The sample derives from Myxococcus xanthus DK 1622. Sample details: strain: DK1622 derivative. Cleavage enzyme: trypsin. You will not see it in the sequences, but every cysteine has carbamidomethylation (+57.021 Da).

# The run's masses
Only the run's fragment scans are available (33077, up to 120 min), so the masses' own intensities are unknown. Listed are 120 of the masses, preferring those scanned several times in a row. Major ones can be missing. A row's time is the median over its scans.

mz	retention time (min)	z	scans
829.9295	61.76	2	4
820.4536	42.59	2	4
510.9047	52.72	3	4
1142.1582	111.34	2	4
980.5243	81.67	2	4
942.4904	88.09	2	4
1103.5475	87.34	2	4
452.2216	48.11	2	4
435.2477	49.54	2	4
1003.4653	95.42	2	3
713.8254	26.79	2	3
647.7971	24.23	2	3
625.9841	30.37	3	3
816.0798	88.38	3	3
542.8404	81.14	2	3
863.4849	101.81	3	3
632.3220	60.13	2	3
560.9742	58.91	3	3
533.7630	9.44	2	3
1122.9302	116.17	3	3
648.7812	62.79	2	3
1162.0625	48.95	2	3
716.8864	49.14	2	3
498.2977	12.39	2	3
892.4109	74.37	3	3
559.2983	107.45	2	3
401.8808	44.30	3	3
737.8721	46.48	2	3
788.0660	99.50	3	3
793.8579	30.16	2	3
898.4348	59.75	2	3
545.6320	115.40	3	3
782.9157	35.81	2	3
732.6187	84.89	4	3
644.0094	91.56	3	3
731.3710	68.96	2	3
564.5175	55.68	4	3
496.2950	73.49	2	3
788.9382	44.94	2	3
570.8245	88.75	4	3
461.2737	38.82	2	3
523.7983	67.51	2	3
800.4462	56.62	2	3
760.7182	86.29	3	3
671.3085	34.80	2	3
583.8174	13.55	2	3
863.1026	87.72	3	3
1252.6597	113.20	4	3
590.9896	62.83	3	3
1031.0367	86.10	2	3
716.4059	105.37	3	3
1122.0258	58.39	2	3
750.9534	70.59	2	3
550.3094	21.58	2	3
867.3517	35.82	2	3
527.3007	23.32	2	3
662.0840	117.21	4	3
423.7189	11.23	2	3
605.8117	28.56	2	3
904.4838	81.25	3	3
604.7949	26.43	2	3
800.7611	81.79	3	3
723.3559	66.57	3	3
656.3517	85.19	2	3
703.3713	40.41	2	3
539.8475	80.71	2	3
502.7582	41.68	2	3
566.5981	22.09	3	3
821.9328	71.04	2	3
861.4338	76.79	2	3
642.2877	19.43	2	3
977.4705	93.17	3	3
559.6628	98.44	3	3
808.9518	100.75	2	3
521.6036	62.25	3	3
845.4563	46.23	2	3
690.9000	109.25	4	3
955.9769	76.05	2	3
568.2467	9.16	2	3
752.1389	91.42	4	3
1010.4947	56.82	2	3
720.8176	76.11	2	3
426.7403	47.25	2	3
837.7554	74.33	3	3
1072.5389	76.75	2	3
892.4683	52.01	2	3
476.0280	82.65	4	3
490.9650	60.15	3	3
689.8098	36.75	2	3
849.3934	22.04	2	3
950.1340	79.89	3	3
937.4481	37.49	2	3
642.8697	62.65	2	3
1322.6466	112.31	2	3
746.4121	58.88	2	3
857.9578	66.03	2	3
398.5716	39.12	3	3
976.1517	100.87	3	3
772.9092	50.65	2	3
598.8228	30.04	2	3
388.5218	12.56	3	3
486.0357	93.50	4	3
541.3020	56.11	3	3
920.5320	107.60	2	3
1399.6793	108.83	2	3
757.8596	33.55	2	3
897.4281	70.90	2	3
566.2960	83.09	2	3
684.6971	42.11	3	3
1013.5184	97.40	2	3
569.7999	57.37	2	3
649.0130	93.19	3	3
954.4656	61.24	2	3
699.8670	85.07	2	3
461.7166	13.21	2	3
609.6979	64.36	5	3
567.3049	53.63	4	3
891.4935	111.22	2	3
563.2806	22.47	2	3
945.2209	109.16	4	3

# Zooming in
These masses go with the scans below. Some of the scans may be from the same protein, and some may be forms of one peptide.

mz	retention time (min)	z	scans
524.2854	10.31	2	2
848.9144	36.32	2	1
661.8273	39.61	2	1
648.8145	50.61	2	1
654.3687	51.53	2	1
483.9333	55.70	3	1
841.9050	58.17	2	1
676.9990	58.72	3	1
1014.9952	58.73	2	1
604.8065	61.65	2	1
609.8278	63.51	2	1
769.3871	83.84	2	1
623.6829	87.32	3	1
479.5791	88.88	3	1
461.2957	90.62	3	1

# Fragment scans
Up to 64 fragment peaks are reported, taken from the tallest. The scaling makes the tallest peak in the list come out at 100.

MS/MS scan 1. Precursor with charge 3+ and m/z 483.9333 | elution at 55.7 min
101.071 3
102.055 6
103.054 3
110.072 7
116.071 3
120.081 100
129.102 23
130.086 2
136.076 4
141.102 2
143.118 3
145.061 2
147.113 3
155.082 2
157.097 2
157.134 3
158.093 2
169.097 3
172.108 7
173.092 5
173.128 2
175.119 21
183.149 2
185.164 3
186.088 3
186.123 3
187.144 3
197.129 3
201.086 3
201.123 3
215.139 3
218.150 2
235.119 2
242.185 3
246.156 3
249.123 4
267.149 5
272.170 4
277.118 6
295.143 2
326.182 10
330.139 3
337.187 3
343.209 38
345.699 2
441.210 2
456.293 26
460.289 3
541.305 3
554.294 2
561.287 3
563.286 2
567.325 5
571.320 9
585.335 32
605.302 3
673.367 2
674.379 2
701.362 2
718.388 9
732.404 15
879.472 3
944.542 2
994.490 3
Peptide candidates: {"LKGSGQFFELPAR": "near certain"}
Source protein: FAD-binding FR-type domain-containing protein (MXAN_5336, Q1D1I7)
Ion assignments: 101.071 = immonium Q; 102.055 = immonium E; 120.081 = immonium F; 141.102 = b3-H2O++; 145.061 = internal-GS; 158.093 = y1-NH3+; 169.097 = internal-PA; 172.108 = y3++; 175.119 = y1+; 186.088 = internal-GQ; 186.123 = internal-KG; 242.185 = b2+; 246.156 = y2+; 249.123 = internal-FE-CO; 267.149 = internal-FF-CO; 277.118 = internal-FE; 295.143 = internal-FF; 326.182 = y3-NH3+; 330.139 = internal-GSGQ; 343.209 = y3+; 456.293 = y4+; 554.294 = b10++; 567.325 = y5-H2O+; 571.320 = b6+; 585.335 = y5+; 701.362 = b7-NH3+; 718.388 = b7+; 732.404 = y6+; 879.472 = y7+; 994.490 = b9+

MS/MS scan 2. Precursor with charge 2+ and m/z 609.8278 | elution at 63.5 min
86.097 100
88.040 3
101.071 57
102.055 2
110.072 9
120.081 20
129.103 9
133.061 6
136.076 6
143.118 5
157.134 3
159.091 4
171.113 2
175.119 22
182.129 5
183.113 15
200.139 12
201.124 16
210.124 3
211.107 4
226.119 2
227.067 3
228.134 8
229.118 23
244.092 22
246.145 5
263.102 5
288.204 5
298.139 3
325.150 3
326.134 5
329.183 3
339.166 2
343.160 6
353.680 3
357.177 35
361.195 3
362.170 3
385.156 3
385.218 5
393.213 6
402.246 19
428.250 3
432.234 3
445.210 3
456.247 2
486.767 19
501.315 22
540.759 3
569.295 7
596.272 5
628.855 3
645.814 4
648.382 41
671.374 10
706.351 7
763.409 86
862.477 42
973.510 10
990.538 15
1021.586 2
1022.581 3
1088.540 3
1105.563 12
Peptide candidates: {"LDQVDFVNLR": "near certain"}
Source protein: FAD-binding FR-type domain-containing protein (MXAN_5336, Q1D1I7)
Ion assignments: 86.097 = immonium L/I; 88.040 = immonium D; 101.071 = immonium Q; 120.081 = immonium F; 175.119 = y1+; 200.139 = internal-QV-CO; 201.124 = a2+; 211.107 = b2-H2O+; 228.134 = internal-QV; 229.118 = b2+; 244.092 = internal-DQ; 263.102 = internal-DF; 288.204 = y2+; 329.183 = a3+; 339.166 = b3-H2O+; 343.160 = internal-DQV; 357.177 = b3+; 362.170 = internal-VDF; 385.218 = y3-NH3+; 402.246 = y3+; 428.250 = a4+; 456.247 = b4+; 486.767 = y8-H2O++; 501.315 = y4+; 648.382 = y5+; 763.409 = y6+; 862.477 = y7+; 973.510 = y8-NH3+; 990.538 = y8+; 1088.540 = y9-NH3+; 1105.563 = y9+

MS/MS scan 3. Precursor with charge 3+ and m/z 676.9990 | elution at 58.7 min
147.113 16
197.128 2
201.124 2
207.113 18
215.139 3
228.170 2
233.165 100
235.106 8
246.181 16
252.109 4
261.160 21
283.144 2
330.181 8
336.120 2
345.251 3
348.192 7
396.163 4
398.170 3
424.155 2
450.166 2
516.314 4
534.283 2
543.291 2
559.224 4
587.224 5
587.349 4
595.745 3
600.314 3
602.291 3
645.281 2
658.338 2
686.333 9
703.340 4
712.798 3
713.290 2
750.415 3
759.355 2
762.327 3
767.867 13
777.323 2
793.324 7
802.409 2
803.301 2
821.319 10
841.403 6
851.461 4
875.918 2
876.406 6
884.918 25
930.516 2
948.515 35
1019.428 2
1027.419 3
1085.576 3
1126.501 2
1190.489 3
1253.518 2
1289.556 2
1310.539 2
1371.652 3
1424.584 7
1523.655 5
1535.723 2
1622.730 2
Peptide candidates: {"FISFYGDNHPTYAGNVVK": "near certain"}
Source protein: FAD-binding FR-type domain-containing protein (MXAN_5336, Q1D1I7)
Ion assignments: 147.113 = y1+; 201.124 = internal-IS; 207.113 = internal-SF-CO; 228.170 = y2-H2O+; 233.165 = a2+; 235.106 = internal-SF; 246.181 = y2+; 252.109 = internal-NH; 261.160 = b2+; 330.181 = b3-H2O+; 336.120 = internal-YGD; 345.251 = y3+; 348.192 = b3+; 398.170 = internal-SFY; 424.155 = internal-GDNH; 516.314 = y5+; 534.283 = y10-H2O++; 543.291 = y10++; 587.349 = y6+; 600.314 = y11++; 686.333 = y13++; 750.415 = y7+; 759.355 = y14-NH3++; 767.867 = y14++; 841.403 = y15++; 851.461 = y8+; 875.918 = y16-H2O++; 876.406 = y16-NH3++; 884.918 = y16++; 948.515 = y9+; 1085.576 = y10+

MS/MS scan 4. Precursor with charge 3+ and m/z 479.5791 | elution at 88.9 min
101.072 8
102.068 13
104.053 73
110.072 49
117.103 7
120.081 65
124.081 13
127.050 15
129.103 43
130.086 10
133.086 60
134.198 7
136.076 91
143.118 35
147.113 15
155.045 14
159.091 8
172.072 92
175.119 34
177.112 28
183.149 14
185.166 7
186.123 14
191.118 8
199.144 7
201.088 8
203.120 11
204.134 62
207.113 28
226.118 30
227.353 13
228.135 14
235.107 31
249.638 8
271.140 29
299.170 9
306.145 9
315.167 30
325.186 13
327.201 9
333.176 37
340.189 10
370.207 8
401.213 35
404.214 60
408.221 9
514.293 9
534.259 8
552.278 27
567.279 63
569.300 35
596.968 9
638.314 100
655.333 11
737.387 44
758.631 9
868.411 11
Peptide candidates: {"GNVVQAMVAYAEGK": "near certain"}
Source protein: FAD-binding FR-type domain-containing protein (MXAN_5336, Q1D1I7)
Ion assignments: 101.072 = immonium Q; 104.053 = immonium M; 129.103 = y1-H2O+; 130.086 = y1-NH3+; 136.076 = immonium Y; 147.113 = y1+; 155.045 = b2-NH3+; 172.072 = b2+; 186.123 = y2-H2O+; 199.144 = internal-VV; 201.088 = internal-AE; 204.134 = y2+; 207.113 = internal-AY-CO; 228.135 = internal-VQ; 235.107 = internal-AY; 271.140 = b3+; 299.170 = internal-VQA; 306.145 = internal-AYA; 315.167 = y3-H2O+; 327.201 = internal-VVQ; 333.176 = y3+; 370.207 = b4+; 404.214 = y4+; 534.259 = y10++; 552.278 = b6-NH3+; 567.279 = y5+; 569.300 = b6+; 638.314 = y6+; 737.387 = y7+

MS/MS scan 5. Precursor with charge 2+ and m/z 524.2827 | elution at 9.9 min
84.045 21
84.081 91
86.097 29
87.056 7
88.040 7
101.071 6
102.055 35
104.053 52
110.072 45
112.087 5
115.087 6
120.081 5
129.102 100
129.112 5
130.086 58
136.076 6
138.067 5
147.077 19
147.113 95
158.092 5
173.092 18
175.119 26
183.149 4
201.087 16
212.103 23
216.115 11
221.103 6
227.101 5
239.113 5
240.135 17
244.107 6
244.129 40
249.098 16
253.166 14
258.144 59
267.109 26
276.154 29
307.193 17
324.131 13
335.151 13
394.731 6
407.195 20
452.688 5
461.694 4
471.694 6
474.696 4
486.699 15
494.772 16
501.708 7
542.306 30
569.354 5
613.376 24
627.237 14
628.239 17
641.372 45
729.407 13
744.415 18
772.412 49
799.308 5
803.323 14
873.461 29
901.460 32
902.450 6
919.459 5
Peptide candidates: {"LRGNTVMEK": "near certain"}
Source protein: FAD-binding FR-type domain-containing protein (MXAN_5336, Q1D1I7)
Ion assignments: 84.045 = immonium E-H2O; 84.081 = immonium K-NH3; 86.097 = immonium L/I; 87.056 = immonium N; 102.055 = immonium E; 104.053 = immonium M; 112.087 = immonium R-NH3; 129.102 = y1-H2O+; 129.112 = immonium R; 130.086 = y1-NH3+; 147.113 = y1+; 253.166 = b2-NH3+; 258.144 = y2-H2O+; 276.154 = y2+; 407.195 = y3+; 542.306 = b5+; 613.376 = a6+; 641.372 = b6+; 744.415 = a7+; 772.412 = b7+; 873.461 = a8+; 901.460 = b8+

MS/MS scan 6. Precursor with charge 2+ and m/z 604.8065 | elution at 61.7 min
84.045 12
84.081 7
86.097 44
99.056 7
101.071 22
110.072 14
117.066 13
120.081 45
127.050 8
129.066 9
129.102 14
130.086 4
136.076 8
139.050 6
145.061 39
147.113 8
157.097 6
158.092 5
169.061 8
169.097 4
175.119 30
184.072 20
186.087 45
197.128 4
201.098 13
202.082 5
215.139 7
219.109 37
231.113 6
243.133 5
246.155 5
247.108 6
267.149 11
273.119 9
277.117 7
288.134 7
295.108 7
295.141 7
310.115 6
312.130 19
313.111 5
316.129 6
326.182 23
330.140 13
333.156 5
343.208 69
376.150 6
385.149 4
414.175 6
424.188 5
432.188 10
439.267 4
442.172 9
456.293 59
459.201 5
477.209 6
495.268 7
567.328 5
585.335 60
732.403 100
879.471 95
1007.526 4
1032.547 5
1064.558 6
Compared with scan 1, this peptide measures about 241.18 Da lighter. Recurring here: scan 1's y1+, y2+, y3+, y4+, y5+, y6+ and y7+. Moved by the same mass: that scan's b6+ to 330.140 (b4+ here), b7+ to 477.209 (b5+ here).
Peptide candidates: {"GSGQFFELPAR": "near certain"}
Source protein: FAD-binding FR-type domain-containing protein (MXAN_5336, Q1D1I7)
Ion assignments: 84.045 = immonium E-H2O; 86.097 = immonium L/I; 101.071 = immonium Q; 117.066 = a2+; 120.081 = immonium F; 127.050 = b2-H2O+; 145.061 = b2+; 158.092 = y1-NH3+; 169.097 = internal-PA; 175.119 = y1+; 184.072 = b3-H2O+; 186.087 = internal-GQ; 202.082 = b3+; 215.139 = internal-EL-CO; 243.133 = internal-EL; 246.155 = y2+; 267.149 = internal-FF-CO; 273.119 = internal-SGQ; 277.117 = internal-FE; 295.141 = internal-FF; 312.130 = b4-H2O+; 313.111 = b4-NH3+; 326.182 = y3-NH3+; 330.140 = b4+; 333.156 = internal-GQF; 343.208 = y3+; 424.188 = internal-FFE; 439.267 = y4-NH3+; 456.293 = y4+; 459.201 = b5-H2O+; 477.209 = b5+; 495.268 = y8-H2O++; 567.328 = y5-H2O+; 585.335 = y5+; 732.403 = y6+; 879.471 = y7+; 1007.526 = y8+; 1064.558 = y9+

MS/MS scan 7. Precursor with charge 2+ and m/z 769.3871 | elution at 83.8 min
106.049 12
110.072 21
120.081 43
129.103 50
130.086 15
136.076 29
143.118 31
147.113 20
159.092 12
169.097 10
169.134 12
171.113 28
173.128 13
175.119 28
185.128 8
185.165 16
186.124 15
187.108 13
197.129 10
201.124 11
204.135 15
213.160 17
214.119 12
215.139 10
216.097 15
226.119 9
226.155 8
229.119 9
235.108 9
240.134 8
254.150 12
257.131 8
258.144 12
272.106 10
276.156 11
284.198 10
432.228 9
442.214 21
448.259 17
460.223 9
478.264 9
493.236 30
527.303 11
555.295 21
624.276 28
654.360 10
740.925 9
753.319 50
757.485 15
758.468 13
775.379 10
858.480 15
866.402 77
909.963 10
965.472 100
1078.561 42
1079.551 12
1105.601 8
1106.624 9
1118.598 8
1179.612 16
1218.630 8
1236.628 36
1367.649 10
Peptide candidates: {"GLMGTIVLEMGSSSR": "near certain"}
Source protein: FAD-binding FR-type domain-containing protein (MXAN_5336, Q1D1I7)
Ion assignments: 143.118 = a2+; 171.113 = b2+; 175.119 = y1+; 185.165 = internal-IV-CO; 197.129 = internal-TI-H2O; 213.160 = internal-IV; 215.139 = internal-TI; 432.228 = a5+; 442.214 = b5-H2O+; 460.223 = b5+; 493.236 = y5+; 555.295 = b6-H2O+; 624.276 = y6+; 654.360 = b7-H2O+; 753.319 = y7+; 866.402 = y8+; 965.472 = y9+; 1078.561 = y10+; 1179.612 = y11+; 1218.630 = y12-H2O+; 1236.628 = y12+

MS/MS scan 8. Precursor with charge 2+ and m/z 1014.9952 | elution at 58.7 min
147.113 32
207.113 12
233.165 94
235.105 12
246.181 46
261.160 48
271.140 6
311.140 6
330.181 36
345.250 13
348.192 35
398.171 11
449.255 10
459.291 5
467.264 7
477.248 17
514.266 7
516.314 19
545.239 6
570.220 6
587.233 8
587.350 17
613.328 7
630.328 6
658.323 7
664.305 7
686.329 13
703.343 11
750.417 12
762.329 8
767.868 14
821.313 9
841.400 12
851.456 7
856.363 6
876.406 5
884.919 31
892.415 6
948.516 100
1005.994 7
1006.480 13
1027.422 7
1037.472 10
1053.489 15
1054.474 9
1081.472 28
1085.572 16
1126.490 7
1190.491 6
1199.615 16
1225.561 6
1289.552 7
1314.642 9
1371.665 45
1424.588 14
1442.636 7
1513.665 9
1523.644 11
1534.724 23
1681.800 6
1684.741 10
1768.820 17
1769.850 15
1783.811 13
Same neutral mass as scan 3, in a different charge state and at about the same time. The peaks in common include that scan's y7+, y8+, y9+, y10+, y13++, y14++, y15++ and y16++.
Peptide candidates: {"FISFYGDNHPTYAGNVVK": "near certain"}
Source protein: FAD-binding FR-type domain-containing protein (MXAN_5336, Q1D1I7)
Ion assignments: 147.113 = y1+; 207.113 = internal-SF-CO; 233.165 = a2+; 235.105 = internal-SF; 246.181 = y2+; 261.160 = b2+; 271.140 = internal-GNV; 311.140 = internal-FY; 330.181 = b3-H2O+; 345.250 = y3+; 348.192 = b3+; 398.171 = internal-SFY; 459.291 = y4+; 477.248 = b4-H2O+; 516.314 = y5+; 587.350 = y6+; 630.328 = a5+; 658.323 = b5+; 686.329 = y13++; 750.417 = y7+; 767.868 = y14++; 841.400 = y15++; 851.456 = y8+; 876.406 = y16-NH3++; 884.919 = y16++; 892.415 = b16++; 948.516 = y9+; 1005.994 = precursor-H2O++; 1006.480 = precursor-NH3++; 1081.472 = b9+; 1085.572 = y10+; 1199.615 = y11+; 1314.642 = y12+; 1371.665 = y13+; 1442.636 = b12+; 1513.665 = b13+; 1534.724 = y14+; 1681.800 = y15+; 1684.741 = b15+; 1768.820 = y16+; 1783.811 = b16+

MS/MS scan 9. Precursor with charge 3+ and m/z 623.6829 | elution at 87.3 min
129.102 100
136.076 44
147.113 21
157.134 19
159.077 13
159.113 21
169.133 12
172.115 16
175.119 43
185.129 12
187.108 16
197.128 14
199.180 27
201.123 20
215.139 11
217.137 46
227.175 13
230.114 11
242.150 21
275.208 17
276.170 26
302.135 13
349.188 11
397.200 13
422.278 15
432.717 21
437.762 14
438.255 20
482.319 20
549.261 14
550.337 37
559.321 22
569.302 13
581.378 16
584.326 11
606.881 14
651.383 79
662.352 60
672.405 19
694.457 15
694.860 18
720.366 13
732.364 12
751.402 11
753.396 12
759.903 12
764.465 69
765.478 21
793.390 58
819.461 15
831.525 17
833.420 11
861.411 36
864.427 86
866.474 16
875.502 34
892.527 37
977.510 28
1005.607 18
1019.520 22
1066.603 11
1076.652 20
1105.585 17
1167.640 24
Peptide candidates: {"KASDFLMALQLTGAFKK": "near certain"}
Source protein: FAD-binding FR-type domain-containing protein (MXAN_5336, Q1D1I7)
Ion assignments: 129.102 = y1-H2O+; 147.113 = y1+; 157.134 = internal-AL-CO; 159.077 = internal-AS; 185.129 = internal-AL; 197.128 = internal-LT-H2O; 215.139 = internal-LT; 230.114 = internal-TGA; 242.150 = internal-LQ; 275.208 = y2+; 276.170 = internal-FK; 397.200 = b7++; 422.278 = y3+; 432.717 = b8++; 437.762 = y8-H2O++; 438.255 = y8-NH3++; 549.261 = b5+; 550.337 = y5+; 651.383 = y6+; 662.352 = b6+; 764.465 = y7+; 793.390 = b7+; 864.427 = b8+; 875.502 = y8-NH3+; 892.527 = y8+; 977.510 = b9+; 1005.607 = y9+; 1076.652 = y10+

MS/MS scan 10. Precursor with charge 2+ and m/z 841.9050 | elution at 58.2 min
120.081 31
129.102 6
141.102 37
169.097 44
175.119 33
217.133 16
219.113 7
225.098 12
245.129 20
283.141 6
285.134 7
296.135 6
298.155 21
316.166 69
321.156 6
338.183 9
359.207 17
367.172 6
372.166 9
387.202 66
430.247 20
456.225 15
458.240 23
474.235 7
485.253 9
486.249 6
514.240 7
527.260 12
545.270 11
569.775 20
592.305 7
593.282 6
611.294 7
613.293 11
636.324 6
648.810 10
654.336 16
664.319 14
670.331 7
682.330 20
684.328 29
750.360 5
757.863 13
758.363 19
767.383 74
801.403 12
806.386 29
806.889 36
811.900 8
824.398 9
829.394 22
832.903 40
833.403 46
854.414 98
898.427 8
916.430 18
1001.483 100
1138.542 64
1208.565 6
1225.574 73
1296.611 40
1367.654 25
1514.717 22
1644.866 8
Peptide candidates: {"APFAASHFSPGQFYR": "near certain"}
Source protein: FAD-binding FR-type domain-containing protein (MXAN_5336, Q1D1I7)
Ion assignments: 120.081 = immonium F; 141.102 = a2+; 169.097 = b2+; 175.119 = y1+; 217.133 = internal-PF-CO; 219.113 = internal-FA; 225.098 = internal-SH; 245.129 = internal-PF; 283.141 = internal-PGQ; 285.134 = internal-HF; 296.135 = internal-ASH; 298.155 = b3-H2O+; 316.166 = b3+; 321.156 = y2-NH3+; 338.183 = y2+; 359.207 = a4+; 367.172 = internal-AASH; 372.166 = internal-SHF; 387.202 = b4+; 430.247 = a5+; 458.240 = b5+; 474.235 = internal-PFAAS; 485.253 = y3+; 527.260 = b6-H2O+; 545.270 = b6+; 569.775 = y9++; 611.294 = internal-PFAASH; 613.293 = y10++; 648.810 = y11++; 654.336 = a7+; 664.319 = b7-H2O+; 670.331 = y5+; 682.330 = b7+; 684.328 = y12++; 750.360 = y6-NH3+; 757.863 = y13++; 758.363 = y13++ isotope; 767.383 = y6+; 801.403 = a8+; 806.386 = y14++; 806.889 = y14++ isotope; 829.394 = b8+; 832.903 = precursor-H2O++; 833.403 = precursor-H2O++ isotope; 854.414 = y7+; 898.427 = b9-H2O+; 916.430 = b9+; 1001.483 = y8+; 1138.542 = y9+; 1225.574 = y10+; 1296.611 = y11+; 1367.654 = y12+; 1514.717 = y13+

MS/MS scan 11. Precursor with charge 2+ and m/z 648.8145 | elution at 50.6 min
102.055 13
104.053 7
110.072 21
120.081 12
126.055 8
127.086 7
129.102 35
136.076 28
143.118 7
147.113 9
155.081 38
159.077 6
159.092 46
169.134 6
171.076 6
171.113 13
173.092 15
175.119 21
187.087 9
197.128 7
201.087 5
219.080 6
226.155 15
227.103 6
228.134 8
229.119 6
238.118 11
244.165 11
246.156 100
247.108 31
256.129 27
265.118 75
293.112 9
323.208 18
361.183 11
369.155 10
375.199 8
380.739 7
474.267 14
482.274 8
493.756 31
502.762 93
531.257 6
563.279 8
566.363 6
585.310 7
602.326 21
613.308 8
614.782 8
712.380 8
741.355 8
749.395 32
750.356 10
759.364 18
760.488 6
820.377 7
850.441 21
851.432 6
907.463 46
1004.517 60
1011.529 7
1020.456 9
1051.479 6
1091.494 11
Peptide candidates: {"EYPGTFQLDAR": "near certain"}
Source protein: FAD-binding FR-type domain-containing protein (MXAN_5336, Q1D1I7)
Ion assignments: 102.055 = a1+; 120.081 = immonium F; 127.086 = internal-PG-CO; 136.076 = immonium Y; 155.081 = internal-PG; 159.077 = internal-GT; 175.119 = y1+; 229.119 = internal-LD; 238.118 = internal-PGT-H2O; 246.156 = y2+; 256.129 = internal-PGT; 265.118 = a2+; 293.112 = b2+; 361.183 = y3+; 375.199 = y6++; 474.267 = y4+; 493.756 = y9-H2O++; 502.762 = y9++; 531.257 = internal-PGTFQ; 602.326 = y5+; 749.395 = y6+; 850.441 = y7+; 907.463 = y8+; 1004.517 = y9+; 1051.479 = b9+

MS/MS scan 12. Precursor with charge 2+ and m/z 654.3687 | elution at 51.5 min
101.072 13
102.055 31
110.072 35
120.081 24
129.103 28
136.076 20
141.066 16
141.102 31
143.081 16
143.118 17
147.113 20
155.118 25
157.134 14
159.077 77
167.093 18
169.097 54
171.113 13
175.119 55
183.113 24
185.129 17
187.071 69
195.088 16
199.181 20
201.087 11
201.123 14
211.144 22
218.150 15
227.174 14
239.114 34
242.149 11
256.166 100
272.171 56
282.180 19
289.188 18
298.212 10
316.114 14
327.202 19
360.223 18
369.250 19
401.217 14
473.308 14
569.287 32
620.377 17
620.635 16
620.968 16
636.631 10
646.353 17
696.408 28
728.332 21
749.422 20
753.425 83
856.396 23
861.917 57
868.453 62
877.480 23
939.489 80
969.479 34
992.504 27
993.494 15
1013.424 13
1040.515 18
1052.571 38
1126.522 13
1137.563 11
Peptide candidates: {"AAILADGPVVEPR": "near certain"}
Source protein: Sigma-54 dependent DNA-binding response regulator (MXAN_4196, Q1D4Q2)
Ion assignments: 102.055 = immonium E; 143.081 = b2+; 175.119 = y1+; 256.166 = b3+; 272.171 = y2+; 298.212 = internal-AIL; 369.250 = b4+; 401.217 = y3+; 696.408 = y6+; 753.425 = y7+; 868.453 = y8+; 939.489 = y9+; 1052.571 = y10+

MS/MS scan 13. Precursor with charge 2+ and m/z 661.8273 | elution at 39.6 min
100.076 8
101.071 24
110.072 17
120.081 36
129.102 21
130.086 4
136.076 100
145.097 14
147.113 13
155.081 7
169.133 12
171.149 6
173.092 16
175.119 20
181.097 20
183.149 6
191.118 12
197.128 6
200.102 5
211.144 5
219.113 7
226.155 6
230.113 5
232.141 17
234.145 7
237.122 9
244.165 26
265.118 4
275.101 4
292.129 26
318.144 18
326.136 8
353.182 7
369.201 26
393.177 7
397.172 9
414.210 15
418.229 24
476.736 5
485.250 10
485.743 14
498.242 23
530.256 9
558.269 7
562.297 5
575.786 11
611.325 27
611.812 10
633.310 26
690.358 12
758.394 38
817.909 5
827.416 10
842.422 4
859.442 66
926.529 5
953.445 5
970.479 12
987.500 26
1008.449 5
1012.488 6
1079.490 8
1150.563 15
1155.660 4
Peptide candidates: {"ATYQTFLEHGR": "near certain"}
Source protein: FAD-binding FR-type domain-containing protein (MXAN_5336, Q1D1I7)
Ion assignments: 101.071 = immonium Q; 110.072 = immonium H; 120.081 = immonium F; 136.076 = immonium Y; 145.097 = a2+; 155.081 = b2-H2O+; 173.092 = b2+; 175.119 = y1+; 230.113 = internal-QT; 232.141 = y2+; 237.122 = internal-TY-CO; 265.118 = internal-TY; 292.129 = internal-YQ; 318.144 = b3-H2O+; 369.201 = y3+; 393.177 = internal-TYQ; 485.250 = y8-H2O++; 485.743 = y8-NH3++; 498.242 = y4+; 575.786 = y9++; 611.325 = y5+; 758.394 = y6+; 842.422 = y7-NH3+; 859.442 = y7+; 970.479 = y8-NH3+; 987.500 = y8+; 1150.563 = y9+

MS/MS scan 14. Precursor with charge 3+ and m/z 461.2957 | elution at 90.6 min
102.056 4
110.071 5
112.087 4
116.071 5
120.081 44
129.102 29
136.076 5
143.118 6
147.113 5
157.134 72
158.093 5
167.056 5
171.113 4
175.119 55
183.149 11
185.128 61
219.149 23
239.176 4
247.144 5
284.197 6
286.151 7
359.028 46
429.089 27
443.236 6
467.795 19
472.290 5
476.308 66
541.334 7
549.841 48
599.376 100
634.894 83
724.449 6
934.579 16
Peptide candidates: {"LAVFPIRLPSLR": "near certain"}
Source protein: Sigma-54 dependent DNA-binding response regulator (MXAN_4196, Q1D4Q2)
Ion assignments: 112.087 = immonium R-NH3; 120.081 = immonium F; 143.118 = internal-AV-CO; 157.134 = a2+; 158.093 = y1-NH3+; 171.113 = internal-AV; 175.119 = y1+; 185.128 = b2+; 219.149 = internal-VF-CO; 247.144 = internal-VF; 284.197 = b3+; 467.795 = y8-NH3++; 472.290 = y4+; 476.308 = y8++; 541.334 = y9-NH3++; 549.841 = y9++; 599.376 = y10++; 634.894 = y11++; 724.449 = y6-NH3+; 934.579 = y8-NH3+

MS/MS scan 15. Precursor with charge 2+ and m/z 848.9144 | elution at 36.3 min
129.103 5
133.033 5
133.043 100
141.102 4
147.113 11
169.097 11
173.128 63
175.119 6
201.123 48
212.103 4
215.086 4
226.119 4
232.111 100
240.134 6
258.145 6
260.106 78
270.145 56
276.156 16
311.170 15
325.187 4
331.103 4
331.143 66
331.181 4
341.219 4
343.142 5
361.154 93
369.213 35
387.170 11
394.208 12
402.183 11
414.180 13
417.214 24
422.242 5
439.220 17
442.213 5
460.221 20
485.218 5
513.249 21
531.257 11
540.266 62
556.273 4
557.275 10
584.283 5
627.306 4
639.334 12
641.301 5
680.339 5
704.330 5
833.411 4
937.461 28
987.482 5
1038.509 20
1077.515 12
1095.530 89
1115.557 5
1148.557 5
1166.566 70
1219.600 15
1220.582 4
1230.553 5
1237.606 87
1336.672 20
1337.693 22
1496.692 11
Peptide candidates: {"TVCVAAGTSPNVTYEK": "near certain"}
Source protein: FAD-binding FR-type domain-containing protein (MXAN_5336, Q1D1I7)
Ion assignments: 129.103 = y1-H2O+; 133.043 = immonium C(cam); 147.113 = y1+; 173.128 = a2+; 201.123 = b2+; 212.103 = internal-PN; 232.111 = internal-VC-CO; 258.145 = y2-H2O+; 260.106 = internal-VC; 276.156 = y2+; 311.170 = internal-PNV; 331.143 = internal-CVA; 343.142 = b3-H2O+; 361.154 = b3+; 402.183 = internal-CVAA; 439.220 = y3+; 442.213 = b4-H2O+; 460.221 = b4+; 513.249 = b5-H2O+; 531.257 = b5+; 540.266 = y4+; 584.283 = b6-H2O+; 639.334 = y5+; 641.301 = b7-H2O+; 937.461 = y8+; 1038.509 = y9+; 1077.515 = y10-H2O+; 1095.530 = y10+; 1148.557 = y11-H2O+; 1166.566 = y11+; 1219.600 = y12-H2O+; 1220.582 = y12-NH3+; 1237.606 = y12+; 1336.672 = y13+; 1496.692 = y14+

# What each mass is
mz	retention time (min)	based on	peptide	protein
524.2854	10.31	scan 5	LRGNTVMEK	FAD-binding FR-type domain-containing protein (Q1D1I7)
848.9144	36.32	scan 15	TVCVAAGTSPNVTYEK	FAD-binding FR-type domain-containing protein (Q1D1I7)
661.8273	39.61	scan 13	ATYQTFLEHGR	FAD-binding FR-type domain-containing protein (Q1D1I7)
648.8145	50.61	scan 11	EYPGTFQLDAR	FAD-binding FR-type domain-containing protein (Q1D1I7)
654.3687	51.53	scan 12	AAILADGPVVEPR	Sigma-54 dependent DNA-binding response regulator (Q1D4Q2)
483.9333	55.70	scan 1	LKGSGQFFELPAR	FAD-binding FR-type domain-containing protein (Q1D1I7)
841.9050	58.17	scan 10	APFAASHFSPGQFYR	FAD-binding FR-type domain-containing protein (Q1D1I7)
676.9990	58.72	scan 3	FISFYGDNHPTYAGNVVK	FAD-binding FR-type domain-containing protein (Q1D1I7)
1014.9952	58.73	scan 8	FISFYGDNHPTYAGNVVK	FAD-binding FR-type domain-containing protein (Q1D1I7)
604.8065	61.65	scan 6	GSGQFFELPAR	FAD-binding FR-type domain-containing protein (Q1D1I7)
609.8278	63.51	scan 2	LDQVDFVNLR	FAD-binding FR-type domain-containing protein (Q1D1I7)
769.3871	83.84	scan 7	GLMGTIVLEMGSSSR	FAD-binding FR-type domain-containing protein (Q1D1I7)
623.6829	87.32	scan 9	KASDFLMALQLTGAFKK	FAD-binding FR-type domain-containing protein (Q1D1I7)
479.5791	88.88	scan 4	GNVVQAMVAYAEGK	FAD-binding FR-type domain-containing protein (Q1D1I7)
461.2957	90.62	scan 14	LAVFPIRLPSLR	Sigma-54 dependent DNA-binding response regulator (Q1D4Q2)

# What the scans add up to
- Scans 1, 2, 3, 4, 5, 6, 7, 8, 9, 10, 11, 13 and 15: 12 peptides of FAD-binding FR-type domain-containing protein (MXAN_5336, Q1D1I7). These scans cover residues 604-620, 685-695, 786-825, 868-885, 955-969, 1002-1016, 1118-1131, 1220-1229 and 1232-1240 of its 1259 residues.
- Scans 12 and 14: 2 peptides of Sigma-54 dependent DNA-binding response regulator (MXAN_4196, Q1D4Q2). These scans cover residues 300-311 and 366-378 of its 450 residues.